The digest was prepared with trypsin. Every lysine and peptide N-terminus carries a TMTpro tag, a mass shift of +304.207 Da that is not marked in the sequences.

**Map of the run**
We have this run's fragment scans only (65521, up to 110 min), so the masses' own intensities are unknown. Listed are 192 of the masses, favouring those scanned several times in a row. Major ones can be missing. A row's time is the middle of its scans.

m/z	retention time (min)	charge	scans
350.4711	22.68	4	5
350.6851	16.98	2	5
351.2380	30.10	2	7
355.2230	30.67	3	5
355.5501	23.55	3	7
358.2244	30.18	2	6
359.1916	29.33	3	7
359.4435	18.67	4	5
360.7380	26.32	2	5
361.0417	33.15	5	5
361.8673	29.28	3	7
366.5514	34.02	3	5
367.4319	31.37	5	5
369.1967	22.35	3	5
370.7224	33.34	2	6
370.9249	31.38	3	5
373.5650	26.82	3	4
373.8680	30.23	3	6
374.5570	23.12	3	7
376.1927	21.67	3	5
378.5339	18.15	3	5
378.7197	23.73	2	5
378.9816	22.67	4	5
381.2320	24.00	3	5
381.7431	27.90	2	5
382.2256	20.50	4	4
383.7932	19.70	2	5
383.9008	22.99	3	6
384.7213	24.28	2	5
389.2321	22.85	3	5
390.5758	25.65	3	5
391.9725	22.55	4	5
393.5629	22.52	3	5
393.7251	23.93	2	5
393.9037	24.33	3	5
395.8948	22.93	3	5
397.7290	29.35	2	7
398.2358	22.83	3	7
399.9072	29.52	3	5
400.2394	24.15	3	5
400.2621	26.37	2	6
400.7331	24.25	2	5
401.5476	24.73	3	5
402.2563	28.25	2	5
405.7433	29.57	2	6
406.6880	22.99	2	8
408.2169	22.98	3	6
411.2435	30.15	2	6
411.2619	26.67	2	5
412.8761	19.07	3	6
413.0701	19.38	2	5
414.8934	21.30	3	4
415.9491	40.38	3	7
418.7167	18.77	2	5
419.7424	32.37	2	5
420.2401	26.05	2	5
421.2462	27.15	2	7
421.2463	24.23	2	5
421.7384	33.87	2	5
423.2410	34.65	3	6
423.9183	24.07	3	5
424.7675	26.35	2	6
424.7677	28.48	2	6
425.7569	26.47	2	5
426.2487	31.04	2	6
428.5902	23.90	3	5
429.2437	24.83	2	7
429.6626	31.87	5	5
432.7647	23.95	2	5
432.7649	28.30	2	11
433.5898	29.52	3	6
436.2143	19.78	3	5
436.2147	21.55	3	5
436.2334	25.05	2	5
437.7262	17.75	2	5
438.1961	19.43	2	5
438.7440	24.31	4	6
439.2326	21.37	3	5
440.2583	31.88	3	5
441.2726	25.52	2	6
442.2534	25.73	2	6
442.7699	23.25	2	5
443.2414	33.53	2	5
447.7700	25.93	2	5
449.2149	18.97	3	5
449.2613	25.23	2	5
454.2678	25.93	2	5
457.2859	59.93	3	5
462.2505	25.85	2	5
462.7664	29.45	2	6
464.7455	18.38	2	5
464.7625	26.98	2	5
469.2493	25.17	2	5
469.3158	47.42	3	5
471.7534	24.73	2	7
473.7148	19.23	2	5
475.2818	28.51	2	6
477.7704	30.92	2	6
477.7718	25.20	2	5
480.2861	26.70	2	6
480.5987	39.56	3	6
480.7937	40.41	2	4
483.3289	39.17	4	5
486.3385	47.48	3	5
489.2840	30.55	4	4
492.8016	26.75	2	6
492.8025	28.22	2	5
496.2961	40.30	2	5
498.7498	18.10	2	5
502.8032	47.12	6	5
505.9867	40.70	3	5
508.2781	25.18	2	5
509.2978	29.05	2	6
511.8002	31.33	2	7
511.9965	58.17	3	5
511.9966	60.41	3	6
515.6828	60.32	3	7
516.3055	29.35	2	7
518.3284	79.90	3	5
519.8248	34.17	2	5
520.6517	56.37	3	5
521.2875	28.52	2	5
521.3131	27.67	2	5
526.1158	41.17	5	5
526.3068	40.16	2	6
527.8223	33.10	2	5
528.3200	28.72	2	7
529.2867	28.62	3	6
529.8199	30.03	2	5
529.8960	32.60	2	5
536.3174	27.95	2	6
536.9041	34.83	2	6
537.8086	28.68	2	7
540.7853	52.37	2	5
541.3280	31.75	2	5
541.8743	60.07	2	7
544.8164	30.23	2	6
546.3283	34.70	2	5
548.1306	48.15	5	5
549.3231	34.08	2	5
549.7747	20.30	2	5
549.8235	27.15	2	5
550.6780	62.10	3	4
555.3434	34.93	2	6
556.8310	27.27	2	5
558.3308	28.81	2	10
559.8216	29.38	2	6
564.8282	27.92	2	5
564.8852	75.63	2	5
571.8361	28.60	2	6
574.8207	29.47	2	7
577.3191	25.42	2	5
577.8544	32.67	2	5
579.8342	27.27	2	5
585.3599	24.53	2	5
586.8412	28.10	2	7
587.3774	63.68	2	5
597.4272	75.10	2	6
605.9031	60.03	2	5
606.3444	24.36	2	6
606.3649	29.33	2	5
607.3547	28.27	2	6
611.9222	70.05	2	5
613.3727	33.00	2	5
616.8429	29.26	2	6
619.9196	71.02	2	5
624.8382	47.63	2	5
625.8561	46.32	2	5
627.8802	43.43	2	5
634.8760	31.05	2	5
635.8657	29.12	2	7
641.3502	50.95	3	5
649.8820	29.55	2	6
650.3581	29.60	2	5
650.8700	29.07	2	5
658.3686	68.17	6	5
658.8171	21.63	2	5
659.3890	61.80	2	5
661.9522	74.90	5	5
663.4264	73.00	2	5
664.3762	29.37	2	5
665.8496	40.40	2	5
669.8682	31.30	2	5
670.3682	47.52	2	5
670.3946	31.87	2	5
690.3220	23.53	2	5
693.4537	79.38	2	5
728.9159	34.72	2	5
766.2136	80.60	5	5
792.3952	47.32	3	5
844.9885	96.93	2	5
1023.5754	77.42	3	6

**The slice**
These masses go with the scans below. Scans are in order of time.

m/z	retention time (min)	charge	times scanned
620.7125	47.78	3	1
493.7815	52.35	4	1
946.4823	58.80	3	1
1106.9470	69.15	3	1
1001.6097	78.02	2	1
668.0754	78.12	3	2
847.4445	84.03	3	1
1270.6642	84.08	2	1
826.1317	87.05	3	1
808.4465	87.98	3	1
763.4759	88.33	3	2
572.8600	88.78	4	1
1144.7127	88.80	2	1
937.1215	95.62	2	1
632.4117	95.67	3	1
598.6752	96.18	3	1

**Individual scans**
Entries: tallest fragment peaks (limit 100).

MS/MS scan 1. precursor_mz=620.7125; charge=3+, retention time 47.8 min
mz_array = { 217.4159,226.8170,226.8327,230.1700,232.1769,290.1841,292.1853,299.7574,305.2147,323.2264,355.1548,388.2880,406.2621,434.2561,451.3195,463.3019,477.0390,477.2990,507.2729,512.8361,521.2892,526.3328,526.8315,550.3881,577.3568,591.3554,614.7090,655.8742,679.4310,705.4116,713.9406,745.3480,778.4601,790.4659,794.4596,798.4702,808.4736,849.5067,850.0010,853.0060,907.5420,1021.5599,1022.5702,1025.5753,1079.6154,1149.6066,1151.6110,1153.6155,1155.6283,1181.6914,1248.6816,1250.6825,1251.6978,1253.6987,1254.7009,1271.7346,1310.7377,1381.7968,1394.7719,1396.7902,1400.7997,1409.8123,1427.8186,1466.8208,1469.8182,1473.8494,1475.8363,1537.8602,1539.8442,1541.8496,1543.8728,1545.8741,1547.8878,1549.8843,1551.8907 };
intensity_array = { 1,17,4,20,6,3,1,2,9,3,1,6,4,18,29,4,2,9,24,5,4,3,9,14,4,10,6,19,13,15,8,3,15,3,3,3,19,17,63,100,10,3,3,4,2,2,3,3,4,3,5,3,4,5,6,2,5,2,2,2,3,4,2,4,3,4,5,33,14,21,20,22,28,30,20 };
Marked peaks: 451.3195 -> y1 | 550.3881 -> y2 | 679.4310 -> y3 | 808.4736 -> y4 | 907.5420 -> y5 | 713.9406 -> y7++ | 434.2561 -> b1 | 521.2892 -> b2 | 477.2990 -> b3++ | 526.8315 -> b4++ | 1181.6914 -> b5 | 591.3554 -> b5++ | 1310.7377 -> b6 | 655.8742 -> b6++ | 1409.8123 -> b7 | 705.4116 -> b7++ | 790.4659 -> y4-H2O | 406.2621 -> a1 | 614.7090 -> precursor-H2O+++ | 305.2147 -> tag ion
Candidate sequences:
1. ESKVEEVK: 99%

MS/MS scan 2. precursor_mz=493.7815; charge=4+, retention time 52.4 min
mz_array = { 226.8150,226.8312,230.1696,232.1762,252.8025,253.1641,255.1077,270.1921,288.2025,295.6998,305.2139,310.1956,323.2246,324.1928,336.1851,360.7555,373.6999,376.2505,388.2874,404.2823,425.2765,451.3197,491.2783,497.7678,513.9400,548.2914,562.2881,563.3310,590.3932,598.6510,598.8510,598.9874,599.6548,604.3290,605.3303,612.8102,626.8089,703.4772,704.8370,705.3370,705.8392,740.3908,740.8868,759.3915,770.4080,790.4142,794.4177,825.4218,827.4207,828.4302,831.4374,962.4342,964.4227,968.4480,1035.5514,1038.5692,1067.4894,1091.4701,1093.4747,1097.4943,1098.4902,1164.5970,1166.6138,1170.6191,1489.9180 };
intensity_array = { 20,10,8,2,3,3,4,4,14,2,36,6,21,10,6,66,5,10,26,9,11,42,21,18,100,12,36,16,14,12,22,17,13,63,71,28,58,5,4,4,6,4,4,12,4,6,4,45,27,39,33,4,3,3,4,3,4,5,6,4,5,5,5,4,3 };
Marked peaks: 451.3197 -> y1 | 360.7555 -> y3++ | 425.2765 -> y4++ | 563.3310 -> y6++ | 598.8510 -> y7++ | 376.2505 -> b1 | 491.2783 -> b2 | 324.1928 -> b3++ | 497.7678 -> b6++ | 562.2881 -> b7++ | 626.8089 -> b8++ | 590.3932 -> y2-NH3 | 295.6998 -> y2-NH3++ | 703.4772 -> y3-NH3 | 759.3915 -> b4-NH3 | 305.2139 -> tag ion
Candidate sequences:
1. ADREAFEELRK: 99%

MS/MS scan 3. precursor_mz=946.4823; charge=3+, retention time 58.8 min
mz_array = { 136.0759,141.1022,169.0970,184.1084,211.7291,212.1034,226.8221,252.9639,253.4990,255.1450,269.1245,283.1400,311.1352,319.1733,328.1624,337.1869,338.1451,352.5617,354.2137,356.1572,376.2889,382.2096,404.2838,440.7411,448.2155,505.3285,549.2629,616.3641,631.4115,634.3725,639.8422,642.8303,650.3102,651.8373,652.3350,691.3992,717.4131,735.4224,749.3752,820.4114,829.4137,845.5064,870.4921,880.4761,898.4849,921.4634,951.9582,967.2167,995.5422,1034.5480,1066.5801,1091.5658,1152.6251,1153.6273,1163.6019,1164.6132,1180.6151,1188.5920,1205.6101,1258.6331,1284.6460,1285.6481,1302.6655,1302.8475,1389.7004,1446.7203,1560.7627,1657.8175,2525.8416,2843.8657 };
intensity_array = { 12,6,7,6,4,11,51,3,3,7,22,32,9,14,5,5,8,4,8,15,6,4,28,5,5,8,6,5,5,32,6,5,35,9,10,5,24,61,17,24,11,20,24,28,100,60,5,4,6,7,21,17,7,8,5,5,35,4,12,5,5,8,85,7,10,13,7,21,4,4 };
Marked peaks: 319.1733 -> y3 | 448.2155 -> y4 | 549.2629 -> y5 | 650.3102 -> y6 | 749.3752 -> y7 | 820.4114 -> y8 | 921.4634 -> y9 | 1034.5480 -> y10 | 1091.5658 -> y11 | 1205.6101 -> y12 | 1302.6655 -> y13 | 651.8373 -> y13++ | 1389.7004 -> y14 | 1446.7203 -> y15 | 1560.7627 -> y16 | 1657.8175 -> y17 | 829.4137 -> y17++ | 404.2838 -> b1 | 505.3285 -> b2 | 634.3725 -> b3 | 735.4224 -> b4 | 898.4849 -> b5 | 995.5422 -> b6 | 1066.5801 -> b7 | 1180.6151 -> b8 | 1188.5920 -> y12-NH3 | 1284.6460 -> y13-H2O | 1285.6481 -> y13-NH3 | 642.8303 -> y13-H2O++ | 616.3641 -> b3-H2O | 717.4131 -> b4-H2O | 880.4761 -> b5-H2O | 1163.6019 -> b8-NH3 | 376.2889 -> a1 | 870.4921 -> a5 | 1152.6251 -> a8 | 141.1022 -> internal PA-CO | 169.0970 -> internal PA | 184.1084 -> internal NP-CO | 212.1034 -> internal NP | 269.1245 -> internal PNG | 283.1400 -> internal PAN | 356.1572 -> internal PNGS | 382.2096 -> internal PNGI | 136.0759 -> Y immonium | 652.3350 -> y13++ 13C | 1153.6273 -> a8 13C | 1164.6132 -> b8-NH3 13C
Candidate sequences:
1. VTETYPANPNGSPNGITAVTTESGR: 99%

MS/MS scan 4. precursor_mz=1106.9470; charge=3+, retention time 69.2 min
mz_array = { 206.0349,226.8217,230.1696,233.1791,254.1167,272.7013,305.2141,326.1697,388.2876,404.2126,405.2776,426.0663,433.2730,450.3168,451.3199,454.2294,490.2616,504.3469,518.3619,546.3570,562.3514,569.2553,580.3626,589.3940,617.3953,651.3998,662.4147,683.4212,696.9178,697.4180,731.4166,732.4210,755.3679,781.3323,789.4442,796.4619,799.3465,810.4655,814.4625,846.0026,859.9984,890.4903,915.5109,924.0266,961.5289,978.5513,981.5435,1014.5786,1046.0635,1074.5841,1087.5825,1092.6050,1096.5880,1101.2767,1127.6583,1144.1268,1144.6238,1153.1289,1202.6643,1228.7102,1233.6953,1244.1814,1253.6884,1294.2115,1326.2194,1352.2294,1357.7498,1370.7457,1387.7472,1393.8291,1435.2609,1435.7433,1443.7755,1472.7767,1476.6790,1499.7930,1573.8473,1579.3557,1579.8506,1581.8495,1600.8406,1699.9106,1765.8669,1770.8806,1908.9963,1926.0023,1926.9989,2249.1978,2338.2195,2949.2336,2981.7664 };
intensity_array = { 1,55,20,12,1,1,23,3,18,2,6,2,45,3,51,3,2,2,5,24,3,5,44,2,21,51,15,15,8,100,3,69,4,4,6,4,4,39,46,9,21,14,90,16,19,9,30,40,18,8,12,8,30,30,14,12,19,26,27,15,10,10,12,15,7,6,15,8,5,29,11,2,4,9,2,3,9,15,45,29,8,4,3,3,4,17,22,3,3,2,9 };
Marked peaks: 451.3199 -> y1 | 580.3626 -> y2 | 651.3998 -> y3 | 814.4625 -> y4 | 915.5109 -> y5 | 1014.5786 -> y6 | 1127.6583 -> y7 | 1228.7102 -> y8 | 1357.7498 -> y9 | 1472.7767 -> y10 | 1600.8406 -> y11 | 1699.9106 -> y12 | 1926.0023 -> y14 | 1294.2115 -> y18++ | 1443.7755 -> y21++ | 433.2730 -> b1 | 546.3570 -> b2 | 617.3953 -> b3 | 732.4210 -> b4 | 789.4442 -> b5 | 890.4903 -> b6 | 961.5289 -> b7 | 1393.8291 -> b8 | 697.4180 -> b8++ | 810.4655 -> b10++ | 859.9984 -> b11++ | 924.0266 -> b12++ | 981.5435 -> b13++ | 1046.0635 -> b14++ | 1096.5880 -> b15++ | 1153.1289 -> b16++ | 1202.6643 -> b17++ | 562.3514 -> y2-H2O | 1435.2609 -> y21-NH3++ | 1087.5825 -> b15-H2O++ | 1144.1268 -> b16-H2O++ | 1144.6238 -> b16-NH3++ | 1244.1814 -> b18-H2O++ | 405.2776 -> a1 | 518.3619 -> a2 | 589.3940 -> a3 | 1101.2767 -> precursor-NH3+++ | 326.1697 -> internal PEV | 454.2294 -> internal PEVQ | 504.3469 -> internal AK | 569.2553 -> internal PEVQD | 662.4147 -> internal GTAK | 305.2141 -> tag ion | 1926.9989 -> y14 13C
Candidate sequences:
1. QLADGTAKPEVQDETLVTYAEK: 99%

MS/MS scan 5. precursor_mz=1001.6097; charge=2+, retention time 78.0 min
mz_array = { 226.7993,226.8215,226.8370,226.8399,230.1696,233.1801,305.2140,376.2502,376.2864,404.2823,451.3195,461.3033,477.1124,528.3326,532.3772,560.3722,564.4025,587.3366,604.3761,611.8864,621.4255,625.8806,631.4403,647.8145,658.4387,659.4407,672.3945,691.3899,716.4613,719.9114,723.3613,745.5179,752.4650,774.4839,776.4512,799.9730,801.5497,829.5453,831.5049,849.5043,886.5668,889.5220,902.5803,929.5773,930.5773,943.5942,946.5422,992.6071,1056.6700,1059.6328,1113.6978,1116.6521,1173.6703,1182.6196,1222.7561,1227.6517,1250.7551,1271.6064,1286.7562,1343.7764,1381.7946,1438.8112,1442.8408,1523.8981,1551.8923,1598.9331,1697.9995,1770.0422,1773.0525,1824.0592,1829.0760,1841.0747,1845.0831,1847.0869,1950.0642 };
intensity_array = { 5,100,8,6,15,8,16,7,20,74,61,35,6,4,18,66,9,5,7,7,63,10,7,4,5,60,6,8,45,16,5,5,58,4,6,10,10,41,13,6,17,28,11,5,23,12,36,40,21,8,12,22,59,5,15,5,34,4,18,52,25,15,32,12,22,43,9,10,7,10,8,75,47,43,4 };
Marked peaks: 451.3195 -> y1 | 564.4025 -> y2 | 621.4255 -> y3 | 752.4650 -> y4 | 889.5220 -> y5 | 946.5422 -> y6 | 1059.6328 -> y7 | 1116.6521 -> y8 | 1173.6703 -> y9 | 587.3366 -> y9++ | 1286.7562 -> y10 | 1343.7764 -> y11 | 672.3945 -> y11++ | 1442.8408 -> y12 | 1598.9331 -> y14 | 799.9730 -> y14++ | 404.2823 -> b1 | 461.3033 -> b2 | 560.3722 -> b3 | 659.4407 -> b4 | 716.4613 -> b5 | 829.5453 -> b6 | 886.5668 -> b7 | 943.5942 -> b8 | 1056.6700 -> b9 | 1113.6978 -> b10 | 1250.7551 -> b11 | 625.8806 -> b11++ | 1381.7946 -> b12 | 1438.8112 -> b13 | 719.9114 -> b13++ | 1551.8923 -> b14 | 776.4512 -> b14++ | 376.2864 -> a1 | 532.3772 -> a3 | 801.5497 -> a6 | 1222.7561 -> a11 | 1523.8981 -> a14 | 992.6071 -> precursor-H2O++ | 305.2140 -> tag ion
Candidate sequences:
1. VGVVGIGGLGHMGIK: 99%

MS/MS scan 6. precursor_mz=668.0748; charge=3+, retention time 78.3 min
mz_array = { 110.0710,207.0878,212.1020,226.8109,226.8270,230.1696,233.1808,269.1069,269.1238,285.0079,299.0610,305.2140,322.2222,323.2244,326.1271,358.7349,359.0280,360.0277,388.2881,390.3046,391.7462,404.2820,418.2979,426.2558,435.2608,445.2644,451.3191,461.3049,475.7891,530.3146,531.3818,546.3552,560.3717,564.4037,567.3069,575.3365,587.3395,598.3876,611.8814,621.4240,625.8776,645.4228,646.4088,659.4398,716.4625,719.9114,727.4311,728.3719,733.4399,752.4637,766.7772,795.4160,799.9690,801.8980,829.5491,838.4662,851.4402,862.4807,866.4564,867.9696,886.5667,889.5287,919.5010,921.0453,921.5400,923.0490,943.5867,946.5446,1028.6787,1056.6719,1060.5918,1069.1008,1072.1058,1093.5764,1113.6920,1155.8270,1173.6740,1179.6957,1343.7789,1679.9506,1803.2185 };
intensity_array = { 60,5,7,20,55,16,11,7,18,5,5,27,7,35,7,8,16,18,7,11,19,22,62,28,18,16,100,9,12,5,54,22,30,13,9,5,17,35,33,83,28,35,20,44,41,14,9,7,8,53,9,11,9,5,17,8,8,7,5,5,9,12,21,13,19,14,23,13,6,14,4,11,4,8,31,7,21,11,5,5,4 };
The same neutral mass as scan 5, in a different charge state and at about the same time. Recurring here: that scan's y3, y4, y5, y6, y9, y9++, y11 and y14++.
Marked peaks: 451.3191 -> y1 | 564.4037 -> y2 | 621.4240 -> y3 | 752.4637 -> y4 | 889.5287 -> y5 | 445.2644 -> y5++ | 946.5446 -> y6 | 530.3146 -> y7++ | 1173.6740 -> y9 | 587.3395 -> y9++ | 1343.7789 -> y11 | 799.9690 -> y14++ | 404.2820 -> b1 | 461.3049 -> b2 | 560.3717 -> b3 | 659.4398 -> b4 | 716.4625 -> b5 | 829.5491 -> b6 | 886.5667 -> b7 | 943.5867 -> b8 | 1056.6719 -> b9 | 1113.6920 -> b10 | 625.8776 -> b11++ | 719.9114 -> b13++ | 1028.6787 -> a9 | 269.1069 -> internal HM | 326.1271 -> internal GHM | 110.0710 -> H immonium | 305.2140 -> tag ion
Candidate sequences:
1. VGVVGIGGLGHMGIK: 99%

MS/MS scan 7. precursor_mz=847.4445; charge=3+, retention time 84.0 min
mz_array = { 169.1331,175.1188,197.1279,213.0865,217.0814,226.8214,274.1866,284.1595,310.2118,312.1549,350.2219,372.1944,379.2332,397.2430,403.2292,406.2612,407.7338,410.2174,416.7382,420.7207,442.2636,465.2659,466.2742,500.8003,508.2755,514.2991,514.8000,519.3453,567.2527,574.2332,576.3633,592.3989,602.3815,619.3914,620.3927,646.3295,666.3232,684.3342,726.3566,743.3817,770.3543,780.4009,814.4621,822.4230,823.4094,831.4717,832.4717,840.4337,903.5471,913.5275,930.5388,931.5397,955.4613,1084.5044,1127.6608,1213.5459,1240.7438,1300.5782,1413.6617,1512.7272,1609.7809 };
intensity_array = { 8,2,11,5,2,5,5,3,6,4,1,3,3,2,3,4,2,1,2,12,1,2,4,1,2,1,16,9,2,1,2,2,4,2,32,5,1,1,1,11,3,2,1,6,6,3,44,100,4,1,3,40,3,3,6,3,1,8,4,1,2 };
Marked peaks: 175.1188 -> y1 | 274.1866 -> y2 | 403.2292 -> y3 | 646.3295 -> y5 | 743.3817 -> y6 | 372.1944 -> y6++ | 840.4337 -> y7 | 420.7207 -> y7++ | 955.4613 -> y8 | 1084.5044 -> y9 | 1213.5459 -> y10 | 1300.5782 -> y11 | 1413.6617 -> y12 | 1512.7272 -> y13 | 1609.7809 -> y14 | 406.2612 -> b1 | 519.3453 -> b2 | 620.3927 -> b3 | 832.4717 -> b5 | 931.5397 -> b6 | 1127.6608 -> b8 | 1240.7438 -> b9 | 726.3566 -> y6-NH3 | 822.4230 -> y7-H2O | 823.4094 -> y7-NH3 | 602.3815 -> b3-H2O | 814.4621 -> b5-H2O | 913.5275 -> b6-H2O | 592.3989 -> a3 | 903.5471 -> a6 | 169.1331 -> internal VP-CO | 197.1279 -> internal VP | 213.0865 -> internal PD | 217.0814 -> internal SE | 310.2118 -> internal PVL | 312.1549 -> internal PDV | 397.2430 -> internal PVLS | 508.2755 -> internal PDVPV | 567.2527 -> internal PPGWE | 666.3232 -> internal PPGWEV
Candidate sequences:
1. TLTPDVPVLSEEDPPGWEVR: 99%

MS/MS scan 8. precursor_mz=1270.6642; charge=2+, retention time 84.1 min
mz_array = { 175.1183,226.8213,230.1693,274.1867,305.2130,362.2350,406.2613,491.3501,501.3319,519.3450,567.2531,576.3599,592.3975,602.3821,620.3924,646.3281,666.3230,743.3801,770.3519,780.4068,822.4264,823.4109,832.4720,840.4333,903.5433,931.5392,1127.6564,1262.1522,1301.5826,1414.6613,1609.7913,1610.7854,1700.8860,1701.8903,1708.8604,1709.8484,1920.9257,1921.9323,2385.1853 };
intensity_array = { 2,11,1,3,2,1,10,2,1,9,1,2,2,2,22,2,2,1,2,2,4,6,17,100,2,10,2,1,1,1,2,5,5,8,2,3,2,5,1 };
Same neutral mass as scan 7, at another charge and at about the same time. Shared peaks include scan 7's b6, b8, y1, y2, y5, y6, y7 and y14.
Marked peaks: 175.1183 -> y1 | 274.1867 -> y2 | 646.3281 -> y5 | 743.3801 -> y6 | 840.4333 -> y7 | 1609.7913 -> y14 | 1708.8604 -> y15 | 1920.9257 -> y17 | 406.2613 -> b1 | 519.3450 -> b2 | 620.3924 -> b3 | 832.4720 -> b5 | 931.5392 -> b6 | 1127.6564 -> b8 | 1700.8860 -> b13 | 822.4264 -> y7-H2O | 823.4109 -> y7-NH3 | 501.3319 -> b2-H2O | 602.3821 -> b3-H2O | 491.3501 -> a2 | 592.3975 -> a3 | 903.5433 -> a6 | 1262.1522 -> precursor-NH3++ | 567.2531 -> internal PPGWE | 666.3230 -> internal PPGWEV | 305.2130 -> tag ion | 1610.7854 -> y14 13C | 1701.8903 -> b13 13C
Candidate sequences:
1. TLTPDVPVLSEEDPPGWEVR: 99%

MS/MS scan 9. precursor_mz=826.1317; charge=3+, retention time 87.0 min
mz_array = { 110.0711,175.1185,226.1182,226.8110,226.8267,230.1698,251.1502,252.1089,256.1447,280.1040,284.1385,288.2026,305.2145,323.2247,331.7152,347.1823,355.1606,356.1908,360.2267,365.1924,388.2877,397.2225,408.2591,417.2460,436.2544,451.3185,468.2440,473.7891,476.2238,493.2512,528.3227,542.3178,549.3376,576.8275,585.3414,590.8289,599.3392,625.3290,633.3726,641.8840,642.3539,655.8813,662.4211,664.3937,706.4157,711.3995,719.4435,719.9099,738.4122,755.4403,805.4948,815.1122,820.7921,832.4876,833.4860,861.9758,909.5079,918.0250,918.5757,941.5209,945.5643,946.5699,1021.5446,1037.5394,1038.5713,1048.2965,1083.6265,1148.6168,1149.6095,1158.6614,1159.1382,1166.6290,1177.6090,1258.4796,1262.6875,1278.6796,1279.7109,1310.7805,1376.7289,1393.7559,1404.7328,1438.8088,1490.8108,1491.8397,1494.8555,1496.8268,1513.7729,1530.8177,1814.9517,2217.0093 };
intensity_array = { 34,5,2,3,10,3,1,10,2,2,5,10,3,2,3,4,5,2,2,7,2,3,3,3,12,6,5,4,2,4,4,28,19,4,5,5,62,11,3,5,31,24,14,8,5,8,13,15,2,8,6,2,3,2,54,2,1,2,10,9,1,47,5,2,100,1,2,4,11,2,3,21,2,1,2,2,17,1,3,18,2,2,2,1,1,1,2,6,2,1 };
Marked peaks: 175.1185 -> y1 | 288.2026 -> y2 | 417.2460 -> y3 | 642.3539 -> y5 | 755.4403 -> y6 | 941.5209 -> y7 | 1038.5713 -> y8 | 1166.6290 -> y9 | 1279.7109 -> y10 | 1393.7559 -> y11 | 1530.8177 -> y12 | 1814.9517 -> y15 | 436.2544 -> b1 | 549.3376 -> b2 | 662.4211 -> b3 | 719.4435 -> b4 | 833.4860 -> b5 | 946.5699 -> b6 | 1083.6265 -> b7 | 542.3178 -> b7++ | 599.3392 -> b8++ | 655.8813 -> b9++ | 1438.8088 -> b10 | 719.9099 -> b10++ | 918.0250 -> b13++ | 625.3290 -> y5-NH3 | 738.4122 -> y6-NH3 | 1021.5446 -> y8-NH3 | 1148.6168 -> y9-H2O | 1149.6095 -> y9-NH3 | 1262.6875 -> y10-NH3 | 1376.7289 -> y11-NH3 | 590.8289 -> b8-NH3++ | 711.3995 -> b10-NH3++ | 909.5079 -> b13-NH3++ | 408.2591 -> a1 | 805.4948 -> a5 | 918.5757 -> a6 | 226.1182 -> internal QP | 251.1502 -> internal IH | 252.1089 -> internal HN | 256.1447 -> internal PW-CO | 284.1385 -> internal PW | 355.1606 -> internal PQE | 356.1908 -> internal NLQ | 365.1924 -> internal NIH | 397.2225 -> internal PWL | 468.2440 -> internal LPQE | 493.2512 -> internal HNLQ | 110.0711 -> H immonium | 305.2145 -> tag ion
Candidate sequences:
1. MIIGNIHNLQPWLPQELR: 99%

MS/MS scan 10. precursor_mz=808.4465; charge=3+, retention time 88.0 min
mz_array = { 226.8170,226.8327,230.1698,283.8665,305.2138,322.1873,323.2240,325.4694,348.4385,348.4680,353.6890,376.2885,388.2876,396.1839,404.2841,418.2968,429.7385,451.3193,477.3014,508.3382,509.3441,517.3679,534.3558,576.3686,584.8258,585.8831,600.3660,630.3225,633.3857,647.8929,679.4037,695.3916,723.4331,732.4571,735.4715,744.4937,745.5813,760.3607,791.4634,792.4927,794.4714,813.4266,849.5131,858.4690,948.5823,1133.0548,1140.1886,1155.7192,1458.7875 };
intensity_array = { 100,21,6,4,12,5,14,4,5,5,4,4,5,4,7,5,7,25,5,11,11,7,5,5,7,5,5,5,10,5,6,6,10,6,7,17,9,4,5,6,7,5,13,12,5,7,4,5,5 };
Marked peaks: 451.3193 -> y1 | 858.4690 -> y4 | 429.7385 -> y4++ | 404.2841 -> b1 | 517.3679 -> b2 | 735.4715 -> b4 | 792.4927 -> b5 | 849.5131 -> b6 | 948.5823 -> b7 | 534.3558 -> y2-CH4SO | 794.4714 -> y4-CH4SO | 376.2885 -> a1 | 305.2138 -> tag ion
Candidate sequences:
1. VIFAGGVLDFNQPYM[+15.9949]K: 90%

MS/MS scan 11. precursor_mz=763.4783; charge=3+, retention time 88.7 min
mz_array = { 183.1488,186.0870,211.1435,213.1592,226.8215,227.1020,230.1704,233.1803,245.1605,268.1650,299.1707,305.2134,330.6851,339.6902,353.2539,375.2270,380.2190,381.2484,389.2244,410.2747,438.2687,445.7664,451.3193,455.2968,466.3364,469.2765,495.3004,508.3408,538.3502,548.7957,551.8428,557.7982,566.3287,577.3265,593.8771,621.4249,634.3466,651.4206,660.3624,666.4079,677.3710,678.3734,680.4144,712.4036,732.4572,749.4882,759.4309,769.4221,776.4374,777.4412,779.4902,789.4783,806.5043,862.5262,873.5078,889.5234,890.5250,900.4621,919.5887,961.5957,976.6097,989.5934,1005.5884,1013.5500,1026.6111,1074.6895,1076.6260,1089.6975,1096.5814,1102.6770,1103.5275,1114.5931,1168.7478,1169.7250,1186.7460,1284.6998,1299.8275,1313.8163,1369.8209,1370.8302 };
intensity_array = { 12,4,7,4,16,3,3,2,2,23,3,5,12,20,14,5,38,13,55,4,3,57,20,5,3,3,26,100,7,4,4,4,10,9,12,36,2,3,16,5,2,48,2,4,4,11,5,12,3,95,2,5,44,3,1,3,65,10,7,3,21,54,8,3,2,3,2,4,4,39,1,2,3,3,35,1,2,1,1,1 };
Marked peaks: 451.3193 -> y1 | 508.3408 -> y2 | 621.4249 -> y3 | 749.4882 -> y4 | 806.5043 -> y5 | 919.5887 -> y6 | 976.6097 -> y7 | 1089.6975 -> y8 | 1186.7460 -> y9 | 593.8771 -> y9++ | 1299.8275 -> y10 | 577.3265 -> b3 | 678.3734 -> b4 | 777.4412 -> b5 | 890.5250 -> b6 | 989.5934 -> b7 | 1102.6770 -> b8 | 732.4572 -> y4-NH3 | 789.4783 -> y5-NH3 | 1169.7250 -> y9-NH3 | 660.3624 -> b4-H2O | 759.4309 -> b5-H2O | 862.5262 -> a6 | 961.5957 -> a7 | 1074.6895 -> a8 | 183.1488 -> internal LP-CO | 186.0870 -> internal GQ | 211.1435 -> internal LP | 213.1592 -> internal VI | 268.1650 -> internal PIG | 299.1707 -> internal IGQ | 381.2484 -> internal LPIG | 438.2687 -> internal PIGIG | 566.3287 -> internal PIGIGQ | 305.2134 -> tag ion
Candidate sequences:
1. GTNTVIVLPIGIGQLGK: 99%
Probably mixed in: MYLGMLTVAPELQSK, charge 3, m/z 763.77; its peaks: 538.3502 -> y2 | 666.4079 -> y3 | 712.4036 -> b3 | 769.4221 -> b4 | 779.4902 -> y4 | 900.4621 -> b5 | 1005.5884 -> y6 | 1013.5500 -> b6 | 1076.6260 -> y7 | 1114.5931 -> b7 | 1284.6998 -> b9

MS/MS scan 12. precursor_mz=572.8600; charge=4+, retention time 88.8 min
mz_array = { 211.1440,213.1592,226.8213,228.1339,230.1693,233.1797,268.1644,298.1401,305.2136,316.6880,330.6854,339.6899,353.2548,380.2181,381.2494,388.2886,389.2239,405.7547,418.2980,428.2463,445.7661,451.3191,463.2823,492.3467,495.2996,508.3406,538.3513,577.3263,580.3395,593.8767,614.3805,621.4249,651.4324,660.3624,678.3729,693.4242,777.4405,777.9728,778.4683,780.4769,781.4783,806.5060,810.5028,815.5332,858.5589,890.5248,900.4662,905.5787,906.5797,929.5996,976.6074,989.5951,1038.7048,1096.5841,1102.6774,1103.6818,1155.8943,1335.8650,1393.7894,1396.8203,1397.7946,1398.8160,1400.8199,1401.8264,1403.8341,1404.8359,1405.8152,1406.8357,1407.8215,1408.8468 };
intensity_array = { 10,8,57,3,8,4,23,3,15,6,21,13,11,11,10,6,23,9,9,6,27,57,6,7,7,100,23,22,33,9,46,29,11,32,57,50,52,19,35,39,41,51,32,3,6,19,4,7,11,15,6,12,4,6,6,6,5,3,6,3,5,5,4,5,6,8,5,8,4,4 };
Same neutral mass as scan 11, at another charge and at about the same time. The peaks in common include that scan's b7, b8, y1, y2, y3, y5, y7 and y9++.
Marked peaks: 451.3191 -> y1 | 508.3406 -> y2 | 621.4249 -> y3 | 806.5060 -> y5 | 976.6074 -> y7 | 593.8767 -> y9++ | 463.2823 -> b2 | 577.3263 -> b3 | 678.3729 -> b4 | 777.4405 -> b5 | 890.5248 -> b6 | 989.5951 -> b7 | 1102.6774 -> b8 | 660.3624 -> b4-H2O | 228.1339 -> internal GIG | 268.1644 -> internal PIG | 381.2494 -> internal LPIG | 428.2463 -> internal NTVI | 305.2136 -> tag ion | 1103.6818 -> b8 13C
Candidate sequences:
1. GTNTVIVLPIGIGQLGK: 99%

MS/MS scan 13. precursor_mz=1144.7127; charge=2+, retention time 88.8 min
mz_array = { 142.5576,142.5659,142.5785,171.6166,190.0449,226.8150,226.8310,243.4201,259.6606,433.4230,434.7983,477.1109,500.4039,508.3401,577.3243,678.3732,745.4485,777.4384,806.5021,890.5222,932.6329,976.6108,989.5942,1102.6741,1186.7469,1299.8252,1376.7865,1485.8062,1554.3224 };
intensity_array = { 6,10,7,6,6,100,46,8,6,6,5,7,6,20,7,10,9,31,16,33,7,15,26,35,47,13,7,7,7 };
The same neutral mass as scan 12, at another charge and at about the same time. The peaks in common include scan 12's b4, b5, b6, b7, b8, y2, y5 and y7.
Marked peaks: 508.3401 -> y2 | 806.5021 -> y5 | 976.6108 -> y7 | 1186.7469 -> y9 | 1299.8252 -> y10 | 577.3243 -> b3 | 678.3732 -> b4 | 777.4384 -> b5 | 890.5222 -> b6 | 989.5942 -> b7 | 1102.6741 -> b8
Candidate sequences:
1. GTNTVIVLPIGIGQLGK: 99%

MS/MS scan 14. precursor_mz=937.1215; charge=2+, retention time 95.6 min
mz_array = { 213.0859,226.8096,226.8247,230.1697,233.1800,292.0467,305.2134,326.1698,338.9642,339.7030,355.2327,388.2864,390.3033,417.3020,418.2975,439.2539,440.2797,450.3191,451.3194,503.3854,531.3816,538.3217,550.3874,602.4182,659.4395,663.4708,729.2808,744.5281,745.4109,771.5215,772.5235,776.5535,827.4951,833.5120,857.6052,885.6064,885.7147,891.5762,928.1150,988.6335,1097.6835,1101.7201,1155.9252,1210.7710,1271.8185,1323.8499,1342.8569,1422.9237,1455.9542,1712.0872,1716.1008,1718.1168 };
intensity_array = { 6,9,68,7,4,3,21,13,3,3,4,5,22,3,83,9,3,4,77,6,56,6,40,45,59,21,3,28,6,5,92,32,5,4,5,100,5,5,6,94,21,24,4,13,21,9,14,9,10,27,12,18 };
Marked peaks: 451.3194 -> y1 | 550.3874 -> y2 | 663.4708 -> y3 | 776.5535 -> y4 | 891.5762 -> y5 | 988.6335 -> y6 | 1101.7201 -> y7 | 1271.8185 -> y9 | 1342.8569 -> y10 | 1455.9542 -> y11 | 418.2975 -> b1 | 531.3816 -> b2 | 602.4182 -> b3 | 659.4395 -> b4 | 772.5235 -> b5 | 885.6064 -> b6 | 1097.6835 -> b8 | 1210.7710 -> b9 | 1323.8499 -> b10 | 1422.9237 -> b11 | 390.3033 -> a1 | 503.3854 -> a2 | 744.5281 -> a5 | 928.1150 -> precursor-H2O++ | 213.0859 -> internal PD | 326.1698 -> internal LPD | 355.2327 -> internal IAGI | 439.2539 -> internal ILPD | 538.3217 -> internal PDLLV | 305.2134 -> tag ion
Candidate sequences:
1. LIAGILPDLLVK: 99%

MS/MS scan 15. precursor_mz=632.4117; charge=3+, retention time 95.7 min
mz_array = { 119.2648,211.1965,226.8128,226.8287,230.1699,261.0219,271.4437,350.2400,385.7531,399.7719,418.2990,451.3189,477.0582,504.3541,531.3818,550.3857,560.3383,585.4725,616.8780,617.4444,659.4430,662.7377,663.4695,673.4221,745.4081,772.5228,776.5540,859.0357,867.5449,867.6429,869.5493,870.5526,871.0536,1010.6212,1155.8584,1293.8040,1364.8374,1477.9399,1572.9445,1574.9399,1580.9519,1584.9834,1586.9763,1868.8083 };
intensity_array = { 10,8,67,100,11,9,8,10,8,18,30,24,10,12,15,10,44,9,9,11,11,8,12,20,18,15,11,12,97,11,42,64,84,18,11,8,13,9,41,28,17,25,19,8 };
Compared with scan 14, this peptide measures about 21.98 Da heavier. Recurring here: scan 14's b1, b2, b4, b5, y1, y2, y3 and y4. Shifted by that mass: scan 14's y6 to 1010.6212, y9 to 1293.8040, y10 to 1364.8374, y11 to 1477.9399.
Marked peaks: 451.3189 -> y1 | 550.3857 -> y2 | 663.4695 -> y3 | 776.5540 -> y4 | 1010.6212 -> y6 | 1293.8040 -> y9 | 1364.8374 -> y10 | 1477.9399 -> y11 | 418.2990 -> b1 | 531.3818 -> b2 | 659.4430 -> b4 | 772.5228 -> b5
Candidate sequences:
1. LIAGILPDLLVK with a sodium ion in place of a proton (+21.982 Da) (unlocalised): 90%

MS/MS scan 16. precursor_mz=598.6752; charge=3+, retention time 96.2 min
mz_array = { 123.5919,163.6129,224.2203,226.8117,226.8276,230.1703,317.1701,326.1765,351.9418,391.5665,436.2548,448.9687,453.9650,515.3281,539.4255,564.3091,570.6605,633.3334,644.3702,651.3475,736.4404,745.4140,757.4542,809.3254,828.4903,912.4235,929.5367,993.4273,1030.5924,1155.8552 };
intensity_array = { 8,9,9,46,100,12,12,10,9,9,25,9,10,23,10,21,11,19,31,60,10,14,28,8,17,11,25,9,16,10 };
Marked peaks: 515.3281 -> y4 | 644.3702 -> y5 | 757.4542 -> y6 | 828.4903 -> y7 | 929.5367 -> y8 | 1030.5924 -> y9 | 436.2548 -> b1 | 564.3091 -> b2 | 651.3475 -> b3 | 633.3334 -> b3-H2O
Candidate sequences:
1. MQSLTTALENLLR: 99%

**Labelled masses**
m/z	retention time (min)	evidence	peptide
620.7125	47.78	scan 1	ESKVEEVK
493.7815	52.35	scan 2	ADREAFEELRK
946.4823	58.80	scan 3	VTETYPANPNGSPNGITAVTTESGR
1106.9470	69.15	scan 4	QLADGTAKPEVQDETLVTYAEK
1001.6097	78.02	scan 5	VGVVGIGGLGHMGIK
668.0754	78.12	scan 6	VGVVGIGGLGHMGIK
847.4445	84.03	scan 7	TLTPDVPVLSEEDPPGWEVR
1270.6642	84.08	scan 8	TLTPDVPVLSEEDPPGWEVR
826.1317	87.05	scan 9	MIIGNIHNLQPWLPQELR
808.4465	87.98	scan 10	VIFAGGVLDFNQPYM[+15.9949]K
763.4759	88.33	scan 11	GTNTVIVLPIGIGQLGK
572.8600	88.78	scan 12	GTNTVIVLPIGIGQLGK
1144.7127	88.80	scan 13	GTNTVIVLPIGIGQLGK
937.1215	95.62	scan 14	LIAGILPDLLVK
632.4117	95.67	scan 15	LIAGILPDLLVK with a sodium ion in place of a proton (+21.982 Da); the site is not settled
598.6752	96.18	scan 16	MQSLTTALENLLR